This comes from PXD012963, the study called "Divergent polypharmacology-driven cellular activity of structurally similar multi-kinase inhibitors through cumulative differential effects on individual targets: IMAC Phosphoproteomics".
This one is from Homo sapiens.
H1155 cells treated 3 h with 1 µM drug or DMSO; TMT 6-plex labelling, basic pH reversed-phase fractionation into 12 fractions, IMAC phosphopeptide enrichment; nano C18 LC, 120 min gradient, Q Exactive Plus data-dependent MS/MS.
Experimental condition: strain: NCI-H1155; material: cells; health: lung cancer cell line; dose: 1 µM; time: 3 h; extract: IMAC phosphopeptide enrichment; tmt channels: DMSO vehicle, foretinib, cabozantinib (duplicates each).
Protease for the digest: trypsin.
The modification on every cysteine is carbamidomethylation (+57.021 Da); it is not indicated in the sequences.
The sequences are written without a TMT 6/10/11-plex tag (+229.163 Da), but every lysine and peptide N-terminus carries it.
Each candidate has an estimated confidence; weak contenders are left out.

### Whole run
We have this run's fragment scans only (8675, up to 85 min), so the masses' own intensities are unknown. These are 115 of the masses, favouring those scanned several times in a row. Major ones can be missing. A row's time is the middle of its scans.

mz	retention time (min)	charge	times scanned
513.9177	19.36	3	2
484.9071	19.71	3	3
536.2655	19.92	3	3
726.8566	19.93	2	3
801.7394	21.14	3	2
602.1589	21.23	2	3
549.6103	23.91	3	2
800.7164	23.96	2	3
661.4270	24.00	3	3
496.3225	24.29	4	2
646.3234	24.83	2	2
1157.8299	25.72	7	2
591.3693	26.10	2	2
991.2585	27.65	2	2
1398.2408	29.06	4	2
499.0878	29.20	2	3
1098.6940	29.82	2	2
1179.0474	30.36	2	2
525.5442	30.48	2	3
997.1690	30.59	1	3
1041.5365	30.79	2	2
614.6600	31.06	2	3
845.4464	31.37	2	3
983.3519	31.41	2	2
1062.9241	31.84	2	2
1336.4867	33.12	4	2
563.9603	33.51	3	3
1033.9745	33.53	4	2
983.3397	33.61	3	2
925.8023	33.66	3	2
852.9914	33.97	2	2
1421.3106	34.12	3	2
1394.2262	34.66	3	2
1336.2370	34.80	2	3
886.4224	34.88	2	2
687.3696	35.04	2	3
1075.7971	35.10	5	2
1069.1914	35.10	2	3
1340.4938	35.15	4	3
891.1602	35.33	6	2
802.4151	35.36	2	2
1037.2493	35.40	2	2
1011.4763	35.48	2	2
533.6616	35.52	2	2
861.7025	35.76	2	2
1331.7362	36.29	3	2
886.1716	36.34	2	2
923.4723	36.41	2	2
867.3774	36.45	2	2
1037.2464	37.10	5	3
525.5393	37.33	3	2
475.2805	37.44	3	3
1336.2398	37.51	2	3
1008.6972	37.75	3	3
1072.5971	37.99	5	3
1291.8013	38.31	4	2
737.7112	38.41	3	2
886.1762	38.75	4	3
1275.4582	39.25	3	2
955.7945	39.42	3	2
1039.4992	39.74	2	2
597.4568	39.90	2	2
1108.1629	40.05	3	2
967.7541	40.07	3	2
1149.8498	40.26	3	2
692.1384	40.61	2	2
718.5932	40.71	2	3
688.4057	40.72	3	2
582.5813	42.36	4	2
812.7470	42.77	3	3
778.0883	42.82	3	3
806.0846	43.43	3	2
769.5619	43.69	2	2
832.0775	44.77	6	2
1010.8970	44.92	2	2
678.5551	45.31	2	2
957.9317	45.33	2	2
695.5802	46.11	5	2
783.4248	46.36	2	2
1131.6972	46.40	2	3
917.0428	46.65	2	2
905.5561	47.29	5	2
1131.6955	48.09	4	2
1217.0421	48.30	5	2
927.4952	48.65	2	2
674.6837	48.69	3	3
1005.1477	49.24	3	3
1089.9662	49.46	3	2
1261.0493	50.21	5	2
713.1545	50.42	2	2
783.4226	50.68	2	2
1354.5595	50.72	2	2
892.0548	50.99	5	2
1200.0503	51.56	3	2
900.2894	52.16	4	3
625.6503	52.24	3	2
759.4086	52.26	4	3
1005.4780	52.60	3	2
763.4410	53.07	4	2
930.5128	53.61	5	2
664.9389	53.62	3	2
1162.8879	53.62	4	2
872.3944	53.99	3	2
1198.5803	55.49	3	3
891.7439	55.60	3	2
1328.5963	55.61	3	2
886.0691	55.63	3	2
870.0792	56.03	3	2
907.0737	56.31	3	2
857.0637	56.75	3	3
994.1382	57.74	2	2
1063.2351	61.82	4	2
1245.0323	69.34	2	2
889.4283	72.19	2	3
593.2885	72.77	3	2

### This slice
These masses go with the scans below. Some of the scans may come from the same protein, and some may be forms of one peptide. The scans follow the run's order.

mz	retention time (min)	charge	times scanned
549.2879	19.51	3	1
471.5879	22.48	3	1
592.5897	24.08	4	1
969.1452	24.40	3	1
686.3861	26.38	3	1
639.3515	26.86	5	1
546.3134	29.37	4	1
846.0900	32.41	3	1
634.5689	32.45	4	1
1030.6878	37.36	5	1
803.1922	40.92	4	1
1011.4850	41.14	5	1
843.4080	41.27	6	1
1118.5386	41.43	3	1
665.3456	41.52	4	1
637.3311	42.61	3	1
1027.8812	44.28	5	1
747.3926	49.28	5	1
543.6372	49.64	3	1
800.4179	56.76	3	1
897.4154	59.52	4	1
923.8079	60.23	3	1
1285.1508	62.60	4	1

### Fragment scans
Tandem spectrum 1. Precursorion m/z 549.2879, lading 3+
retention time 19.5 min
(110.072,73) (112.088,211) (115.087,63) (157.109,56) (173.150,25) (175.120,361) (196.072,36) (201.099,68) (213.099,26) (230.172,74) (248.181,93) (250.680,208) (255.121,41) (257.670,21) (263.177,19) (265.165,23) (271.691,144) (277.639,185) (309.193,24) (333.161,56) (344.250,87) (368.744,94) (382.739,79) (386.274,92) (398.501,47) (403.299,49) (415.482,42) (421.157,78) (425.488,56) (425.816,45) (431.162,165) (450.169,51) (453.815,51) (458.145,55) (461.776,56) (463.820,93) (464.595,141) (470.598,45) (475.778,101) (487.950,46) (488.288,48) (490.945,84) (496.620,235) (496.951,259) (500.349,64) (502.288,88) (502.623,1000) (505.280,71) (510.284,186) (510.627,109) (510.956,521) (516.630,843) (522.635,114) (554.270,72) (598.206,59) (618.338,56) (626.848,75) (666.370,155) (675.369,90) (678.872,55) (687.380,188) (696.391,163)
Proposed peptide: RQLHGES[+79.9663]PTRR
Probability: 95%
Competing matches: none found
Explained peaks: 175.120 y1 +R, 265.165 y4^2 +PTR, 386.274 b1 +R, 257.670 b2^2 +Q, 382.739 b4^2 +LH, 475.778 b6^2 +GE, 157.109 y1-H2O, 510.284 b7-H3PO4^2, 687.380 b10-H3PO4^2, 516.630 precursor-H3PO4^3, 110.072 immonium H, 112.088 immonium R-NH3, 230.172 tag ion

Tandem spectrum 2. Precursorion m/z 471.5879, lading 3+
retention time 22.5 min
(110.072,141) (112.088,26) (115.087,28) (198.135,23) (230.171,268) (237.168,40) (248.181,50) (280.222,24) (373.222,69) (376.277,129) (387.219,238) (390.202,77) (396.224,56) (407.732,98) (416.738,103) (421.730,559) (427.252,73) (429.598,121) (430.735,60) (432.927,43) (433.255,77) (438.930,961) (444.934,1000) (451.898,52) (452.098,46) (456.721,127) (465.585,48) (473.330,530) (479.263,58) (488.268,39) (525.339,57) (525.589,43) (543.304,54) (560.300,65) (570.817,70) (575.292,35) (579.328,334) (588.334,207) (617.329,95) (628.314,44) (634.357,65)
Proposed peptide: CLGGRS[+79.9663]PK
Probability: 99%
Competing matches: none found
Explained peaks: 376.277 y1 +K, 473.330 y2 +P, 237.168 y2^2, 390.202 b1 +C, 617.329 b4 +LGG, 387.219 b5^2 +R, 421.730 b6-H3PO4^2, 438.930 precursor-H3PO4^3, 465.585 precursor-H2O^3, 112.088 immonium R-NH3, 230.171 tag ion

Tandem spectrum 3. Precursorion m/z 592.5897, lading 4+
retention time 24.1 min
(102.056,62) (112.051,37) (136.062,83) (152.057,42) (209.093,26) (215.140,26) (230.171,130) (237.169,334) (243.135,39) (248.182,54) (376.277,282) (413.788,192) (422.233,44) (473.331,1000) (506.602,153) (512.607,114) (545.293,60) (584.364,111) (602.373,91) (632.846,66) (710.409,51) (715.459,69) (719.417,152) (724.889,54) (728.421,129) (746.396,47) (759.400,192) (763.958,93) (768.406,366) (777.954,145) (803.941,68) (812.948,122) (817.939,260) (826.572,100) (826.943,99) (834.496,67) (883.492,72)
Proposed peptide: KRT[+79.9663]PNETTSVLEPK
Probability: 99%
Competing matches: none found
Explained peaks: 376.277 y1 +K, 473.331 y2 +P, 237.169 y2^2, 602.373 y3 +E, 715.459 y4 +L, 632.846 b6^2, 422.233 b6^3, 826.943 b10^2, 883.492 b11^2 +L, 584.364 y3-H2O, 826.572 b3-H3PO4, 413.788 b3-H3PO4^2, 724.889 b8-H2O^2, 728.421 b9-H3PO4^2, 768.406 b9-H2O^2, 777.954 b10-H3PO4^2, 817.939 b10-H2O^2, 834.496 b11-H3PO4^2, 215.140 int. LE-CO, 243.135 int. LE, 102.056 immonium E, 230.171 tag ion

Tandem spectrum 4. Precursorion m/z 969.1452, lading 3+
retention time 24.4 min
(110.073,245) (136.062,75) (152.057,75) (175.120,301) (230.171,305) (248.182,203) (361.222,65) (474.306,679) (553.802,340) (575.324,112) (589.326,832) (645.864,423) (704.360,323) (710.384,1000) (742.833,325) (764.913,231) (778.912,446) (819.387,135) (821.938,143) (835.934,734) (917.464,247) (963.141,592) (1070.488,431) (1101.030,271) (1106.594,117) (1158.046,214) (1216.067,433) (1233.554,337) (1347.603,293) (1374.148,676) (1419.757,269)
Proposed peptide: CTKEEAIEHNYGGHDDDLSVR as its M+2 isotope
Probability: 99%
Competing matches: none found
Explained peaks: 175.120 y1 +R, 361.222 y3 +SV, 474.306 y4 +L, 704.360 y6 +DD, 819.387 y7 +D, 1070.488 y10 +GGH, 1233.554 y11 +Y, 1347.603 y12 +N, 742.833 y13^2 +H, 1106.594 b5, 553.802 b5^2, 645.864 b7^2 +AI, 1419.757 b8 +E, 710.384 b8^2, 778.912 b9^2 +H, 835.934 b10^2 +N, 917.464 b11^2 +Y, 1158.046 b16^2, 110.073 immonium H, 230.171 tag ion

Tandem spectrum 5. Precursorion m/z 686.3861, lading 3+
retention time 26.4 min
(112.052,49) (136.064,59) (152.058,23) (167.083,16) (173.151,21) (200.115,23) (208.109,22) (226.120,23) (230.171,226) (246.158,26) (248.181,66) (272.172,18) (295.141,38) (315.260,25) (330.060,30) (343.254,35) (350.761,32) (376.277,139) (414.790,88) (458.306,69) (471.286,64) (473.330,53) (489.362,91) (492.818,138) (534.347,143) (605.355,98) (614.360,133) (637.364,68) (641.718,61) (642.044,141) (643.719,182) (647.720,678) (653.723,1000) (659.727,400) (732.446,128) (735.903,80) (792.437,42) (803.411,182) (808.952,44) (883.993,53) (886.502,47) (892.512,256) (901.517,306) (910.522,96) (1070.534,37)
Proposed peptide: IKQSS[+79.9663]QDNELK
Probability: 95%
Competing matches: none found
Explained peaks: 376.277 y1 +K, 489.362 y2 +L, 732.446 y4 +NE, 343.254 b1 +I, 350.761 b2^2 +K, 414.790 b3^2 +Q, 458.306 b4^2 +S, 808.952 y10-H3PO4^2, 492.818 b5-H3PO4^2, 614.360 b7-H3PO4^2, 735.903 b9-H3PO4^2, 315.260 a1, 653.723 precursor-H3PO4^3, 230.171 tag ion

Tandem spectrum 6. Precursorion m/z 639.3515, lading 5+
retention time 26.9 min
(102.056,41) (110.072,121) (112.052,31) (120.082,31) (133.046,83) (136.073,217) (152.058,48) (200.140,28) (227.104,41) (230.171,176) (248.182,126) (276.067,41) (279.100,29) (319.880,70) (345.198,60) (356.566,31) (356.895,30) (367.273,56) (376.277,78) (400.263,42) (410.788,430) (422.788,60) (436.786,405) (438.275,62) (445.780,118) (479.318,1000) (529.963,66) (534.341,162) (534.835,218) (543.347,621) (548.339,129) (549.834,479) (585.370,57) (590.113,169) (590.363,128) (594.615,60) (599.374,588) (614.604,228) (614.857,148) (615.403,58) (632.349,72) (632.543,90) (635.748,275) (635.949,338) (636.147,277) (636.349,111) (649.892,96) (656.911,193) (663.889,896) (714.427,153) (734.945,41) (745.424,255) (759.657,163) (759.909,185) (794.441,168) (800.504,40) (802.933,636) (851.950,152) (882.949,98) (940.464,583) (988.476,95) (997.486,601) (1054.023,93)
Proposed peptide: DIGKPEVEYDCDNLQHSKK as its M+1 isotope
Probability: 99%
Competing matches: none found
Explained peaks: 376.277 y1 +K, 367.273 y2^2 +K, 410.788 y3^2 +S, 479.318 y4^2 +H, 319.880 y4^3, 543.347 y5^2 +Q, 400.263 y6^3 +L, 656.911 y7^2 +N, 438.275 y7^3, 714.427 y8^2 +D, 794.441 y9^2 +C, 529.963 y9^3, 851.950 y10^2 +D, 345.198 b1 +D, 436.786 b4^2 +IGK, 549.834 b6^2 +PE, 599.374 b7^2 +V, 663.889 b8^2 +E, 745.424 b9^2 +Y, 802.933 b10^2 +D, 882.949 b11^2 +C, 940.464 b12^2 +D, 997.486 b13^2 +N, 1054.023 b14^2 +L, 534.341 y5-H2O^2, 534.835 y5-NH3^2, 590.363 b7-H2O^2, 988.476 b13-H2O^2, 635.748 precursor-NH3^5, 227.104 int. PE, 276.067 int. DC, 279.100 int. YD, 102.056 immonium E, 110.072 immonium H, 230.171 tag ion, 635.949 precursor-NH3^5 iso1, 636.147 precursor-NH3^5 iso2, 636.349 precursor-NH3^5 iso3

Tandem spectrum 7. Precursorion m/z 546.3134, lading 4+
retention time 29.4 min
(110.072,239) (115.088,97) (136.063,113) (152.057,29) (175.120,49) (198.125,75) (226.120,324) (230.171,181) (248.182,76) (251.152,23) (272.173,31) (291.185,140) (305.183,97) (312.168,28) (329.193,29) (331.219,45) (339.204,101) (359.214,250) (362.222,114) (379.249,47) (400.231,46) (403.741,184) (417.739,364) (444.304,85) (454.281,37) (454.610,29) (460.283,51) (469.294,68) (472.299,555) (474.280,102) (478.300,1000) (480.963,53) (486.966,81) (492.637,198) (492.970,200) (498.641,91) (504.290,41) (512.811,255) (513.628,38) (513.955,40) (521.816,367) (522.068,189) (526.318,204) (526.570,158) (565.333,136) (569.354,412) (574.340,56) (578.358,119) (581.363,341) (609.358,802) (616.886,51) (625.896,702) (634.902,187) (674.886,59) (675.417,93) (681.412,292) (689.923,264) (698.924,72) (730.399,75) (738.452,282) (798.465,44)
Proposed peptide: ELHPQLLS[+79.9663]PTKAGPR
Probability: 98%
Competing matches: none found
Explained peaks: 175.120 y1 +R, 272.173 y2 +P, 329.193 y3 +G, 400.231 y4 +A, 379.249 y5^2 +K, 478.300 y7^2 +PT, 674.886 y10^2 +LLS[+79.9663], 359.214 b1 +E, 472.299 b2 +L, 609.358 b3 +H, 305.183 b3^2, 417.739 b5^2 +PQ, 474.280 b6^2 +L, 312.168 y3-NH3, 469.294 y7-H2O^2, 512.811 y8-H3PO4^2, 569.354 y9-H3PO4^2, 625.896 y10-H3PO4^2, 689.923 y11-H3PO4^2, 730.399 y11-NH3^2, 738.452 y12-H3PO4^2, 565.333 b8-H3PO4^2, 331.219 a1, 444.304 a2, 581.363 a3, 521.816 precursor-H3PO4^4, 198.125 int. PQ-CO, 226.120 int. PQ, 251.152 int. LH, 339.204 int. PQL, 110.072 immonium H, 230.171 tag ion, 522.068 precursor-H3PO4^4 iso1

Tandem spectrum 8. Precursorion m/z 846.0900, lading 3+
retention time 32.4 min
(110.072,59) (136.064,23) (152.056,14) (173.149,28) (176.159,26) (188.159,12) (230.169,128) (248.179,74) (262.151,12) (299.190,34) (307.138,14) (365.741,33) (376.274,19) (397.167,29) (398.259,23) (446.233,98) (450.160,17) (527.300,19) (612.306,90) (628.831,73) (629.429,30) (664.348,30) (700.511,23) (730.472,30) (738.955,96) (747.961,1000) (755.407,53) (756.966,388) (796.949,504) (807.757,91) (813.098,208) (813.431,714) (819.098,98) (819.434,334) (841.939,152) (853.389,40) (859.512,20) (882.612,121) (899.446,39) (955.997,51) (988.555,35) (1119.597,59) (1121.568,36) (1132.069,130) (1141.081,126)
Proposed peptide: S[+79.9663]VELDLNQAHMEETPKR as its M+1 isotope
Probability: 99%
Competing matches: none found
Explained peaks: 629.429 y3 +PKR, 730.472 y4 +T, 365.741 y4^2, 859.512 y5 +E, 988.555 y6 +E, 1119.597 y7 +M, 628.831 y8^2 +H, 664.348 y9^2 +A, 841.939 y12^2 +LNQ, 899.446 y13^2 +D, 955.997 y14^2 +L, 397.167 b1 +S[+79.9663], 853.389 b5, 398.259 b2-H3PO4, 527.300 b3-H3PO4, 755.407 b5-H3PO4, 813.098 precursor-H3PO4^3, 110.072 immonium H, 230.169 tag ion, 813.431 precursor-H3PO4^3 iso1

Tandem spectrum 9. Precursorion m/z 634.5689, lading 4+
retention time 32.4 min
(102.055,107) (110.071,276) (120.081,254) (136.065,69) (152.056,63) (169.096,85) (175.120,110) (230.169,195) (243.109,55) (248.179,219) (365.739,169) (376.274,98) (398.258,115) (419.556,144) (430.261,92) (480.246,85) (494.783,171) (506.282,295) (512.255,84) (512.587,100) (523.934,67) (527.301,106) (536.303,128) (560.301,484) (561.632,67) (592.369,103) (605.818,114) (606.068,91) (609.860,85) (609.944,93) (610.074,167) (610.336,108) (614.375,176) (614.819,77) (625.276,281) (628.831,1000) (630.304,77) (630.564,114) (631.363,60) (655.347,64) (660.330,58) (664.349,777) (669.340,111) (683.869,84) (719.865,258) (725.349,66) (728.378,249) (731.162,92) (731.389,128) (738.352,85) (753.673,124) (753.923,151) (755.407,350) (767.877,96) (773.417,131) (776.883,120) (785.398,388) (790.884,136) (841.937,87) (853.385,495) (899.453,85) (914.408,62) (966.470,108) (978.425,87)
Proposed peptide: S[+79.9663]VELDLNQAHMEETPKR
Probability: 99%
Competing matches: none found
Explained peaks: 175.120 y1 +R, 365.739 y4^2 +TPK, 430.261 y5^2 +E, 494.783 y6^2 +E, 560.301 y7^2 +M, 628.831 y8^2 +H, 419.556 y8^3, 664.349 y9^2 +A, 728.378 y10^2 +Q, 785.398 y11^2 +N, 523.934 y11^3, 841.937 y12^2 +L, 561.632 y12^3, 899.453 y13^2 +D, 625.276 b3 +S[+79.9663]VE, 738.352 b4 +L, 853.385 b5 +D, 966.470 b6 +L, 655.347 y9-H2O^2, 719.865 y10-NH3^2, 776.883 y11-NH3^2, 398.258 b2-H3PO4, 527.301 b3-H3PO4, 755.407 b5-H3PO4, 610.074 precursor-H3PO4^4, 243.109 int. NQ, 102.055 immonium E, 110.071 immonium H, 230.169 tag ion

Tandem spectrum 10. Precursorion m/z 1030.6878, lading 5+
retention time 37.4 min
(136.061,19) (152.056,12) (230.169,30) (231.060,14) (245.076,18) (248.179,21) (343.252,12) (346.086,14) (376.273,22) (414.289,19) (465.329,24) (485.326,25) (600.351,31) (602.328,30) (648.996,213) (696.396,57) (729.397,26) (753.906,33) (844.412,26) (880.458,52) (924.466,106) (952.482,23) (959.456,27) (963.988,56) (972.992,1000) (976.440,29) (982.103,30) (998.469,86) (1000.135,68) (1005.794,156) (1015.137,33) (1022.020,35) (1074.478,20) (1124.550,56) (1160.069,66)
Proposed peptide: AVSDWIDEQEKGSSEQAES[+79.9663]DNM[+15.9949]DVPPEDDSKEGAGEQK
Probability: 85%
Competing matches: something unlisted (prob. 15%)
Explained peaks: 376.273 y1 +K, 696.396 y9^2, 753.906 y10^2 +D, 924.466 y13^2 +PED, 972.992 y14^2 +P, 648.996 y14^3, 602.328 b4, 880.458 b11^2, 952.482 b13^2 +GS, 1124.550 b16^2 +SEQ, 1160.069 b17^2 +A, 963.988 y14-H2O^2, 231.060 int. DD, 245.076 int. DE, 230.169 tag ion

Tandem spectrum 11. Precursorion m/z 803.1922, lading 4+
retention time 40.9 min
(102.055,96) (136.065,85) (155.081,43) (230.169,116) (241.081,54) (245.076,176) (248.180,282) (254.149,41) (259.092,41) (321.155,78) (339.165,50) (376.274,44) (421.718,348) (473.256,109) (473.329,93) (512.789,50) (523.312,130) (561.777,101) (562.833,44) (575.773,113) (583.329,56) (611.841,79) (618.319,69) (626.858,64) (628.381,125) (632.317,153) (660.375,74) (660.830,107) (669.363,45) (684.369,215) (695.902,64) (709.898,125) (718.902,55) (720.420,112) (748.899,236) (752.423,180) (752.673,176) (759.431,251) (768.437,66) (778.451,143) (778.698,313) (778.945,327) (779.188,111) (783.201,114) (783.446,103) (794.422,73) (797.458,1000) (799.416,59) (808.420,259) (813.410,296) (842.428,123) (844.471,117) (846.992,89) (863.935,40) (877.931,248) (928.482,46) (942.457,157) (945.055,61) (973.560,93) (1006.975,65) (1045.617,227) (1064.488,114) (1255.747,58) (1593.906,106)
Proposed peptide: QDSRGS[+79.9663]PLLGPVVPGPSPIPSVTEKR as its M+1 isotope
Probability: 80%
Competing matches: QDS[+79.9663]RGSPLLGPVVPGPSPIPSVTEKR as its M+1 isotope (prob. 5%)
Same sequence; the site is what is uncertain.
Explained peaks (best match): 1045.617 y7, 523.312 y7^2, 1255.747 y9 +PI, 628.381 y9^2, 720.420 y11^2 +PS, 1593.906 y13 +PG, 797.458 y13^2, 846.992 y14^2 +V, 945.055 y16^2 +PV, 973.560 y17^2 +G, 473.256 b2 +QD, 575.773 b8^2, 632.317 b9^2 +L, 660.830 b10^2 +G, 808.420 b13^2 +PVV, 842.428 b6-H3PO4, 421.718 b6-H3PO4^2, 583.329 b9-H3PO4^2, 611.841 b10-H3PO4^2, 709.898 b12-H3PO4^2, 759.431 b13-H3PO4^2, 799.416 b13-H2O^2, 778.451 precursor-H3PO4^4, 155.081 int. GP, 254.149 int. GPV, 339.165 int. PGPS, 102.055 immonium E, 230.169 tag ion, 778.698 precursor-H3PO4^4 iso1, 778.945 precursor-H3PO4^4 iso2

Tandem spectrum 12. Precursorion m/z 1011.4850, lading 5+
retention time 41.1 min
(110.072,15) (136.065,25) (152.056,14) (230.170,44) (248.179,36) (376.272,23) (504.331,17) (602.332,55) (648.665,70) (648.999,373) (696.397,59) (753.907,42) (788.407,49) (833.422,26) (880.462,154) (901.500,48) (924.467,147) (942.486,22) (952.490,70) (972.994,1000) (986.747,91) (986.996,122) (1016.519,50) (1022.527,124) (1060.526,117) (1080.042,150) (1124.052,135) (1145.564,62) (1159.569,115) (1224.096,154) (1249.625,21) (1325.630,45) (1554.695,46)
Relative to scan 10, this peptide measures about 96.01 Da lighter. Recurring here: that scan's b11^2, b13^2, y1, y9^2, y10^2, y13^2, y14^2 and y14^3.
Proposed peptide: AVSDWIDEQEKGSSEQAESDNMDVPPEDDSKEGAGEQK
Probability: 90%
Competing matches: none found
Explained peaks: 376.272 y1 +K, 504.331 y2 +Q, 696.397 y9^2, 753.907 y10^2 +D, 924.467 y13^2 +PED, 972.994 y14^2 +P, 648.999 y14^3, 1022.527 y15^2 +V, 1080.042 y16^2 +D, 602.332 b4, 788.407 b5 +W, 901.500 b6 +I, 1016.519 b7 +D, 1145.564 b8 +E, 880.462 b11^2 +QEK, 952.490 b13^2 +GS, 1060.526 b15^2 +SE, 1325.630 b20^2, 986.996 b14-H2O^2, 230.170 tag ion

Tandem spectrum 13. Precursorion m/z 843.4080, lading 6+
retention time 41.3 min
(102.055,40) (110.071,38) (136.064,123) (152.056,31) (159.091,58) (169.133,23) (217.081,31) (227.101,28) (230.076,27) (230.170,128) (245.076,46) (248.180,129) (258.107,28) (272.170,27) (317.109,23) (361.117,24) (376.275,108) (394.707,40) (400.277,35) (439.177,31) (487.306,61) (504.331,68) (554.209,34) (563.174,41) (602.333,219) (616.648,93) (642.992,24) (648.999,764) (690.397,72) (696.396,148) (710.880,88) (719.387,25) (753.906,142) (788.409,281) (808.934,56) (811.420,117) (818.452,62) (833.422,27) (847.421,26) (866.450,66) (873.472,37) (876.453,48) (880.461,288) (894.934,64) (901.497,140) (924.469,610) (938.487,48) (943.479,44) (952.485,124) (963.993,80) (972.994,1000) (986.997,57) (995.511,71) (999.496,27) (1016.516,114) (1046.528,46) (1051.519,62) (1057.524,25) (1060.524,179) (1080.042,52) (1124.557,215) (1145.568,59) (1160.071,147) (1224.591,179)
Proposed peptide: AVSDWIDEQEKGSSEQAESDNMDVPPEDDSKEGAGEQK as its M+2 isotope
Probability: 80%
Competing matches: AVSDWIDEQEKGSSEQAESDN[+0.9840]MDVPPEDDSKEGAGEQK as its M+1 isotope (prob. 20%)
The extra dalton could be deamidation or an isotope peak.
Explained peaks (best match): 376.275 y1 +K, 504.331 y2 +Q, 690.397 y4 +GE, 818.452 y6 +GA, 696.396 y9^2 +SKE, 753.906 y10^2 +D, 811.420 y11^2 +D, 924.469 y13^2 +PE, 616.648 y13^3, 972.994 y14^2 +P, 648.999 y14^3, 1080.042 y16^2 +DV, 400.277 b2 +AV, 487.306 b3 +S, 602.333 b4 +D, 788.409 b5 +W, 901.497 b6 +I, 1016.516 b7 +D, 1145.568 b8 +E, 880.461 b11^2 +QEK, 952.485 b13^2 +GS, 1060.524 b15^2 +SE, 1124.557 b16^2 +Q, 1160.071 b17^2 +A, 1224.591 b18^2 +E, 963.993 y14-H2O^2, 943.479 b13-H2O^2, 986.997 b14-H2O^2, 1051.519 b15-H2O^2, 217.081 int. SE, 227.101 int. PE, 230.076 int. DN, 245.076 int. DE, 258.107 int. EQ, 317.109 int. SDN, 361.117 int. DNM, 439.177 int. PPED, 554.209 int. PPEDD, 102.055 immonium E, 159.091 immonium W, 230.170 tag ion

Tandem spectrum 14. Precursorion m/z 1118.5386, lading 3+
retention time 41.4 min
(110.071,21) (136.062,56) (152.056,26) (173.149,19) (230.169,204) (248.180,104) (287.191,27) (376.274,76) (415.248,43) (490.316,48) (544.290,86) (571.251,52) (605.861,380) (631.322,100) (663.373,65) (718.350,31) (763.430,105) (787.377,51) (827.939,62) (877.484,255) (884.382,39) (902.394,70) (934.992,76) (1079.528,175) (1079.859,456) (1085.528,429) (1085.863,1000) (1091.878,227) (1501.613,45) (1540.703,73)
Proposed peptide: GQESSS[+79.9663]DQEQVDVESIDFSKENK as its M+1 isotope
Probability: 85%
Competing matches: something unlisted (prob. 15%)
Explained peaks: 376.274 y1 +K, 490.316 y2 +N, 605.861 y6^2, 663.373 y7^2 +D, 763.430 y9^2 +SI, 877.484 y11^2 +VE, 934.992 y12^2 +D, 287.191 b1 +G, 415.248 b2 +Q, 544.290 b3 +E, 631.322 b4 +S, 718.350 b5 +S, 787.377 b6-H3PO4, 902.394 b7-H3PO4, 230.169 tag ion

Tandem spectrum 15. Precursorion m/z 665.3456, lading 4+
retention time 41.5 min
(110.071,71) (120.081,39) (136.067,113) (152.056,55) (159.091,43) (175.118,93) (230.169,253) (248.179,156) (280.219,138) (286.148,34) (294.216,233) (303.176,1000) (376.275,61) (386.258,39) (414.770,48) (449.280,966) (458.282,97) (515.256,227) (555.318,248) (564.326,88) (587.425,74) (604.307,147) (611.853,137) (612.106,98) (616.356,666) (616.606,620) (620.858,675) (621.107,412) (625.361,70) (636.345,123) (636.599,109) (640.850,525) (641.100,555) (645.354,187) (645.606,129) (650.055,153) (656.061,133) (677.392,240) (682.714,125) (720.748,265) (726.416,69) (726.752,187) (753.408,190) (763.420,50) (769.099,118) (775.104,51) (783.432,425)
Proposed peptide: KPSGS[+79.9663]PDLWKLS[+79.9663]PDQR
Probability: 98%
Competing matches: none found
Explained peaks: 175.118 y1 +R, 303.176 y2 +Q, 515.256 y4 +PD, 587.425 b1 +K, 294.216 b1^2, 386.258 b3^2 +PS, 414.770 b4^2 +G, 604.307 b7^2 +S[+79.9663]PD, 286.148 y2-NH3, 677.392 y9-H3PO4^2, 783.432 y11-H3PO4^2, 449.280 b5-H3PO4^2, 555.318 b7-H3PO4^2, 640.850 precursor-H3PO4^4, 159.091 immonium W, 230.169 tag ion, 641.100 precursor-H3PO4^4 iso1

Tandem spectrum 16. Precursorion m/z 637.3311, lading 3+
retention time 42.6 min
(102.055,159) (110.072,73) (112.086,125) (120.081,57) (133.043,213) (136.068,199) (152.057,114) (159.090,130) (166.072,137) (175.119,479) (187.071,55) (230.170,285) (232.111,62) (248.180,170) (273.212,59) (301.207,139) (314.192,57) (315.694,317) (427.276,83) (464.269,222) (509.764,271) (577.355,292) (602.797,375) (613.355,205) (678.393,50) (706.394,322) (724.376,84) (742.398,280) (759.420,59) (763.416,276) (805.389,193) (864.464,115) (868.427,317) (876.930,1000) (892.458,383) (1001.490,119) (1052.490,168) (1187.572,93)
Proposed peptide: AYLEGECVEWLRR
Probability: 99%
Competing matches: none found
Explained peaks: 175.119 y1 +R, 315.694 y4^2 +WLR, 759.420 y5 +E, 509.764 y7^2 +CV, 602.797 y9^2 +GE, 805.389 y12^2 +YLE, 301.207 b1 +A, 464.269 b2 +Y, 577.355 b3 +L, 706.394 b4 +E, 763.416 b5 +G, 892.458 b6 +E, 1052.490 b7 +C, 868.427 b12^2, 314.192 y2-NH3, 427.276 y3-NH3, 613.355 y4-NH3, 742.398 y5-NH3, 1001.490 y7-NH3, 273.212 a1, 864.464 a6, 187.071 int. EG, 102.055 immonium E, 112.086 immonium R-NH3, 133.043 immonium C(cam), 159.090 immonium W, 230.170 tag ion

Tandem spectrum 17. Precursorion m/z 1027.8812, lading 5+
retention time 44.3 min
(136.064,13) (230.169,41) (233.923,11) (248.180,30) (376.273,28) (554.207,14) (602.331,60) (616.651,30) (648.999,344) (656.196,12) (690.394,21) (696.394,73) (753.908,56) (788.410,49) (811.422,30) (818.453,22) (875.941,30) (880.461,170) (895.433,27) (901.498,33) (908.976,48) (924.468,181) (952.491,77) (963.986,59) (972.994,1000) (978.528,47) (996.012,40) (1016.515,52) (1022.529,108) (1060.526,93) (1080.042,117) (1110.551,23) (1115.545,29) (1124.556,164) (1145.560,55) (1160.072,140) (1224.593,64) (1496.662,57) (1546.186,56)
Proposed peptide: AVSDWIDEQEKGSSEQAES[+79.9663]DNMDVPPEDDSKEGAGEQK as its M+2 isotope
Probability: 90%
Competing matches: AVSDWIDEQEKGSSEQAES[+79.9663]DN[+0.9840]MDVPPEDDSKEGAGEQK as its M+1 isotope (prob. 10%)
The extra dalton could be deamidation or an isotope peak.
Explained peaks (best match): 376.273 y1 +K, 690.394 y4 +GEQ, 818.453 y6 +GA, 696.394 y9^2 +SKE, 753.908 y10^2 +D, 811.422 y11^2 +D, 875.941 y12^2 +E, 924.468 y13^2 +P, 616.651 y13^3, 972.994 y14^2 +P, 648.999 y14^3, 1022.529 y15^2 +V, 1080.042 y16^2 +D, 602.331 b4, 788.410 b5 +W, 901.498 b6 +I, 1016.515 b7 +D, 1145.560 b8 +E, 880.461 b11^2 +QEK, 908.976 b12^2 +G, 952.491 b13^2 +S, 996.012 b14^2 +S, 1060.526 b15^2 +E, 1124.556 b16^2 +Q, 1160.072 b17^2 +A, 1224.593 b18^2 +E, 963.986 y14-H2O^2, 1115.545 b16-H2O^2, 1496.662 b23-H3PO4^2, 554.207 int. PPEDD, 230.169 tag ion

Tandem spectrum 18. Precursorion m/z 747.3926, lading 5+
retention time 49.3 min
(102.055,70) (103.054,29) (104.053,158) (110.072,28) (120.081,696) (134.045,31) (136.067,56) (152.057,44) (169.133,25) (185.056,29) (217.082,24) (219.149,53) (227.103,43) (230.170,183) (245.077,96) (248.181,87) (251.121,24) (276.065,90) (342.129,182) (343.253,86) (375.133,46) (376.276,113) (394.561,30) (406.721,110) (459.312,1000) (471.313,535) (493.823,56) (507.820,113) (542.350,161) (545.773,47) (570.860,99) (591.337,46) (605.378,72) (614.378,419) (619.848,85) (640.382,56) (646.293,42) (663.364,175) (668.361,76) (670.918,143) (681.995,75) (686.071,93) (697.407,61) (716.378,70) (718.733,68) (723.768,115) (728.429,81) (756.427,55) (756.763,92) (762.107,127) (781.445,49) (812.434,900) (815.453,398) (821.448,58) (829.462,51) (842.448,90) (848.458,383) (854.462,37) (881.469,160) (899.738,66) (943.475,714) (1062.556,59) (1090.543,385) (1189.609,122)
Proposed peptide: IQPEDMFVCDINEKDISGPS[+79.9663]PSKK as its M+2 isotope
Probability: 90%
Competing matches: IQPEDMFVCDIN[+0.9840]EKDISGPS[+79.9663]PSKK as its M+1 isotope (prob. 10%)
The extra dalton could be deamidation or an isotope peak.
Explained peaks (best match): 376.276 y1 +K, 459.312 y4^2 +PSK, 591.337 y6^2 +PS[+79.9663], 394.561 y6^3, 619.848 y7^2 +G, 663.364 y8^2 +S, 718.733 y13^3, 756.427 y14^3 +I, 343.253 b1 +I, 471.313 b2 +Q, 697.407 b4 +PE, 812.434 b5 +D, 943.475 b6 +M, 1090.543 b7 +F, 1189.609 b8 +V, 493.823 y5-H3PO4^2, 542.350 y6-H3PO4^2, 570.860 y7-H3PO4^2, 614.378 y8-H3PO4^2, 670.918 y9-H3PO4^2, 728.429 y10-H3PO4^2, 217.082 int. ED-CO, 227.103 int. PE, 245.077 int. ED, 276.065 int. CD, 342.129 int. PED, 375.133 int. VCD, 716.378 int. NEKD, 102.055 immonium E, 104.053 immonium M, 120.081 immonium F, 230.170 tag ion, 756.763 y14^3 iso1

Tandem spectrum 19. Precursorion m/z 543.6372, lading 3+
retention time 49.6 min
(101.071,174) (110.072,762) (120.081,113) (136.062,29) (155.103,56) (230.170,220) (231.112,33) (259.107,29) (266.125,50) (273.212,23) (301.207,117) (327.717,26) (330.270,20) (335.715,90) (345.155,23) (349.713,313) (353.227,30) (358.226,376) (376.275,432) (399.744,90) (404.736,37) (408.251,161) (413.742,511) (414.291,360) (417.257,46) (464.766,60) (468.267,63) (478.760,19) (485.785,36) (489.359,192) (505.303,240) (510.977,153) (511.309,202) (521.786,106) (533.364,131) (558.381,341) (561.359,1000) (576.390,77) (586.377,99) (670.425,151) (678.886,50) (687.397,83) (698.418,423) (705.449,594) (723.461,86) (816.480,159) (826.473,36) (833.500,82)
Proposed peptide: ALFHQFS[+79.9663]LK
Probability: 99%
Competing matches: none found
Explained peaks: 376.275 y1 +K, 489.359 y2 +L, 301.207 b1 +A, 414.291 b2 +L, 561.359 b3 +F, 698.418 b4 +H, 349.713 b4^2, 826.473 b5 +Q, 413.742 b5^2, 558.381 y3-H3PO4, 705.449 y4-H3PO4, 353.227 y4-H3PO4^2, 833.500 y5-H3PO4, 417.257 y5-H3PO4^2, 485.785 y6-H3PO4^2, 404.736 b5-H2O^2, 478.760 b6-NH3^2, 521.786 b7-H3PO4^2, 273.212 a1, 533.364 a3, 670.425 a4, 510.977 precursor-H3PO4^3, 266.125 int. HQ, 101.071 immonium Q, 110.072 immonium H, 120.081 immonium F, 230.170 tag ion, 511.309 precursor-H3PO4^3 iso1

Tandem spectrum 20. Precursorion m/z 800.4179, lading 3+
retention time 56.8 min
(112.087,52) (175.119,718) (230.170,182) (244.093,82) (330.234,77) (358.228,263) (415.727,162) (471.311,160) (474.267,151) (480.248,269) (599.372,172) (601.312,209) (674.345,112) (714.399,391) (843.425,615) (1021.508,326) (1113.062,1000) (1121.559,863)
Proposed peptide: QIQDQLNELEERAEALDR
Probability: 99%
Competing matches: none found
Explained peaks: 175.119 y1 +R, 474.267 y4 +ALD, 674.345 y6 +AE, 415.727 y7^2 +R, 480.248 y8^2 +E, 601.312 y10^2 +LE, 843.425 y14^2, 1021.508 y17^2 +IQD, 358.228 b1 +Q, 471.311 b2 +I, 599.372 b3 +Q, 714.399 b4 +D, 1113.062 b17^2, 330.234 a1, 244.093 int. QD, 112.087 immonium R-NH3, 230.170 tag ion

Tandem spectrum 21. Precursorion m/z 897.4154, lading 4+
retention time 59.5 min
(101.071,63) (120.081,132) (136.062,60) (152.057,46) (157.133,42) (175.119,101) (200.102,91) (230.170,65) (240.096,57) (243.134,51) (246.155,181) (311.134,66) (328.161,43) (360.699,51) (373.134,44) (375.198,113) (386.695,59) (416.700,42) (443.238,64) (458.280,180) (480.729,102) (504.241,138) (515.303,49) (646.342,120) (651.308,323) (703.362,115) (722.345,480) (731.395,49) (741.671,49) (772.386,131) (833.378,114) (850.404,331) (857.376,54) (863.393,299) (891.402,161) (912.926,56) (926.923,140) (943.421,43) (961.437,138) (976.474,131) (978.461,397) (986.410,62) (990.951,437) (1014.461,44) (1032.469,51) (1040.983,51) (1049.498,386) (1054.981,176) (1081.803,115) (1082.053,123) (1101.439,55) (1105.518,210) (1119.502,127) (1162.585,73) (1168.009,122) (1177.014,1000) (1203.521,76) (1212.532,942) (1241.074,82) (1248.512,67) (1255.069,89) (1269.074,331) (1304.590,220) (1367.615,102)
Proposed peptide: LDGMGCLEFDEERAQQEDALAQQAFEEAR as its M+1 isotope
Probability: 99%
Competing matches: none found
Explained peaks: 175.119 y1 +R, 246.155 y2 +A, 375.198 y3 +E, 504.241 y4 +E, 651.308 y5 +F, 722.345 y6 +A, 850.404 y7 +Q, 978.461 y8 +Q, 1049.498 y9 +A, 1162.585 y10 +L, 1241.074 y21^2, 1081.803 y28^3, 458.280 b2 +LD, 515.303 b3 +G, 646.342 b4 +M, 703.362 b5 +G, 863.393 b6 +C, 976.474 b7 +L, 1105.518 b8 +E, 1367.615 b10 +FD, 891.402 b13^2 +EER, 926.923 b14^2 +A, 990.951 b15^2 +Q, 1054.981 b16^2 +Q, 1119.502 b17^2 +E, 1177.014 b18^2 +D, 1212.532 b19^2 +A, 1269.074 b20^2 +L, 1304.590 b21^2 +A, 833.378 y7-NH3, 416.700 y7-H2O^2, 961.437 y8-NH3, 480.729 y8-H2O^2, 1032.469 y9-NH3, 1168.009 b18-H2O^2, 1203.521 b19-H2O^2, 200.102 int. AQ, 243.134 int. LE, 328.161 int. AQQ, 373.134 int. QED, 101.071 immonium Q, 120.081 immonium F, 230.170 tag ion

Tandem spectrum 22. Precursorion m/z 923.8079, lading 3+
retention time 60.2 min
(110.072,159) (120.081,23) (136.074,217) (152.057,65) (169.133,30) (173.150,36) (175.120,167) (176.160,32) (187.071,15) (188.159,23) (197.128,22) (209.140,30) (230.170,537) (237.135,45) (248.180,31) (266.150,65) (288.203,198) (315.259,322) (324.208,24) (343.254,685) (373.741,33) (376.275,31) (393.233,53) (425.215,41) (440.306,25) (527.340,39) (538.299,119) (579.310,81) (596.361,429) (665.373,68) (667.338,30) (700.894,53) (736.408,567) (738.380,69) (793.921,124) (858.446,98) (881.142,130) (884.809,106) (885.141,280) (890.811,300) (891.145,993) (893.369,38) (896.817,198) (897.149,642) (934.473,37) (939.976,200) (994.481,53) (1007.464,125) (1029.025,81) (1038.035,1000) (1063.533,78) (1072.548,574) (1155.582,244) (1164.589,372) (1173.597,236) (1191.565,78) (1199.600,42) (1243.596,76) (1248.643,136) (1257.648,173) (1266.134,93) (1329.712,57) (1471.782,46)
Proposed peptide: LPSS[+79.9663]PVYEDAASFKAELSYR as its M+1 isotope
Probability: 99%
Competing matches: none found
Explained peaks: 175.120 y1 +R, 425.215 y3 +SY, 538.299 y4 +L, 667.338 y5 +E, 738.380 y6 +A, 665.373 y9^2 +SFK, 700.894 y10^2 +A, 736.408 y11^2 +A, 793.921 y12^2 +D, 858.446 y13^2 +E, 939.976 y14^2 +Y, 1038.035 y16^2 +PV, 343.254 b1 +L, 440.306 b2 +P, 527.340 b3 +S, 1029.025 y16-H2O^2, 1072.548 y17-H3PO4^2, 1164.589 y19-H3PO4^2, 596.361 b4-H3PO4, 1248.643 b19-H3PO4^2, 315.259 a1, 890.811 precursor-H3PO4^3, 169.133 int. PV-CO, 187.071 int. DA, 197.128 int. PV, 120.081 immonium F, 136.074 immonium Y, 230.170 tag ion, 891.145 precursor-H3PO4^3 iso1

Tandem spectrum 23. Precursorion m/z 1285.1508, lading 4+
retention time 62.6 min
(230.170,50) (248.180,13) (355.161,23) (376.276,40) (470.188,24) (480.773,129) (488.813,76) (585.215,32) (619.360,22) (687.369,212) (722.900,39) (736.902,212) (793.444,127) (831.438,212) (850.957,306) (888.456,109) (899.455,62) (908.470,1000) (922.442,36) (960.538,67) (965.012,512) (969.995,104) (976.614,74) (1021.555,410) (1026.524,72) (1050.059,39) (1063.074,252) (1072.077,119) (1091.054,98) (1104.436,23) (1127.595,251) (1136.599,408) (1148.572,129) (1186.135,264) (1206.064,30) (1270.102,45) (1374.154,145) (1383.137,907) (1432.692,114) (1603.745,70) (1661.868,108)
Proposed peptide: EEKDGELNVLDDILTEVPEQDDELYNPESEQDKNEK as its M+2 isotope
Probability: 99%
Competing matches: none found
Explained peaks: 376.276 y1 +K, 619.360 y3 +NE, 976.614 y4 +K, 488.813 y4^2, 1661.868 y10, 831.438 y10^2, 888.456 y11^2 +N, 969.995 y12^2 +Y, 1026.524 y13^2 +L, 1091.054 y14^2 +E, 1148.572 y15^2 +D, 1270.102 y17^2 +QD, 922.442 y19^3 +PE, 1432.692 y20^2 +V, 960.538 b4, 480.773 b4^2, 687.369 b8^2, 736.902 b9^2 +V, 793.444 b10^2 +L, 850.957 b11^2 +D, 908.470 b12^2 +D, 965.012 b13^2 +I, 1021.555 b14^2 +L, 1072.077 b15^2 +T, 1136.599 b16^2 +E, 1186.135 b17^2 +V, 1374.154 y19-H2O^2, 1063.074 b15-H2O^2, 1127.595 b16-H2O^2, 355.161 int. PEQ, 470.188 int. PEQD, 585.215 int. PEQDD, 230.170 tag ion

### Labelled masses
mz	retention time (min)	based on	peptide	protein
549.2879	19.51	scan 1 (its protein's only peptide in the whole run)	RQLHGES[+79.9663]PTRR	RIMS2 (rests on one peptide)
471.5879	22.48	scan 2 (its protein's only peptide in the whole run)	CLGGRS[+79.9663]PK	RANBP9 (rests on one peptide)
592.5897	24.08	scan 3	KRT[+79.9663]PNETTSVLEPK	PNISR
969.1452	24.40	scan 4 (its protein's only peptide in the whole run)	CTKEEAIEHNYGGHDDDLSVR as its M+2 isotope	USP7 (rests on one peptide)
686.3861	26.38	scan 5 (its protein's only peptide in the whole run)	IKQSS[+79.9663]QDNELK	PPIG (rests on one peptide)
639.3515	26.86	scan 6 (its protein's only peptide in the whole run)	DIGKPEVEYDCDNLQHSKK as its M+1 isotope	TRIM33 (rests on one peptide)
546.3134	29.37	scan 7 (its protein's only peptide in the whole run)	ELHPQLLS[+79.9663]PTKAGPR	RAB3IL1 (rests on one peptide)
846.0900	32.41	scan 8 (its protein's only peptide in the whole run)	S[+79.9663]VELDLNQAHMEETPKR as its M+1 isotope	MELK (rests on one peptide)
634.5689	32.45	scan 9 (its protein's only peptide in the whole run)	S[+79.9663]VELDLNQAHMEETPKR	MELK (rests on one peptide)
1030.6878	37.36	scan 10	AVSDWIDEQEKGSSEQAES[+79.9663]DNM[+15.9949]DVPPEDDSKEGAGEQK	ILF3
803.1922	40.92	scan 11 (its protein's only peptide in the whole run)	QDSRGS[+79.9663]PLLGPVVPGPSPIPSVTEKR as its M+1 isotope (site uncertain)	CENPF (rests on one peptide)
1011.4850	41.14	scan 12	AVSDWIDEQEKGSSEQAESDNMDVPPEDDSKEGAGEQK	ILF3
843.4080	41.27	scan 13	AVSDWIDEQEKGSSEQAESDNMDVPPEDDSKEGAGEQK as its M+2 isotope (uncertain)	ILF3
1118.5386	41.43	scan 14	GQESSS[+79.9663]DQEQVDVESIDFSKENK as its M+1 isotope	CHAMP1
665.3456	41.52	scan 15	KPSGS[+79.9663]PDLWKLS[+79.9663]PDQR	CHAMP1
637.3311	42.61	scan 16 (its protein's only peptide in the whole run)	AYLEGECVEWLRR	HLA-B (rests on one peptide)
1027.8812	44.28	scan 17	AVSDWIDEQEKGSSEQAES[+79.9663]DNMDVPPEDDSKEGAGEQK as its M+2 isotope	ILF3
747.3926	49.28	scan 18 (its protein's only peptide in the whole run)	IQPEDMFVCDINEKDISGPS[+79.9663]PSKK as its M+2 isotope	APIP (rests on one peptide)
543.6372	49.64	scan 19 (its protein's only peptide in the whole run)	ALFHQFS[+79.9663]LK	RAPGEF5 (rests on one peptide)
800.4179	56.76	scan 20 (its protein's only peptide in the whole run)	QIQDQLNELEERAEALDR	RTF1 (rests on one peptide)
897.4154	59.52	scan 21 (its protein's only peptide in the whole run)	LDGMGCLEFDEERAQQEDALAQQAFEEAR as its M+1 isotope	CBFB (rests on one peptide)
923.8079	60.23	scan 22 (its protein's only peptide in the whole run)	LPSS[+79.9663]PVYEDAASFKAELSYR as its M+1 isotope	CTTN (rests on one peptide)
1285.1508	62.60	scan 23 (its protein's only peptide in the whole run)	EEKDGELNVLDDILTEVPEQDDELYNPESEQDKNEK as its M+2 isotope	YTHDC1 (rests on one peptide)

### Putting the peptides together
- Scans 14 and 15: 2 peptides of Chromosome alignment-maintaining phosphoprotein 1 (CHAMP1, Q96JM3). These scans cover residues 441-456 and 648-670 of its 812 residues.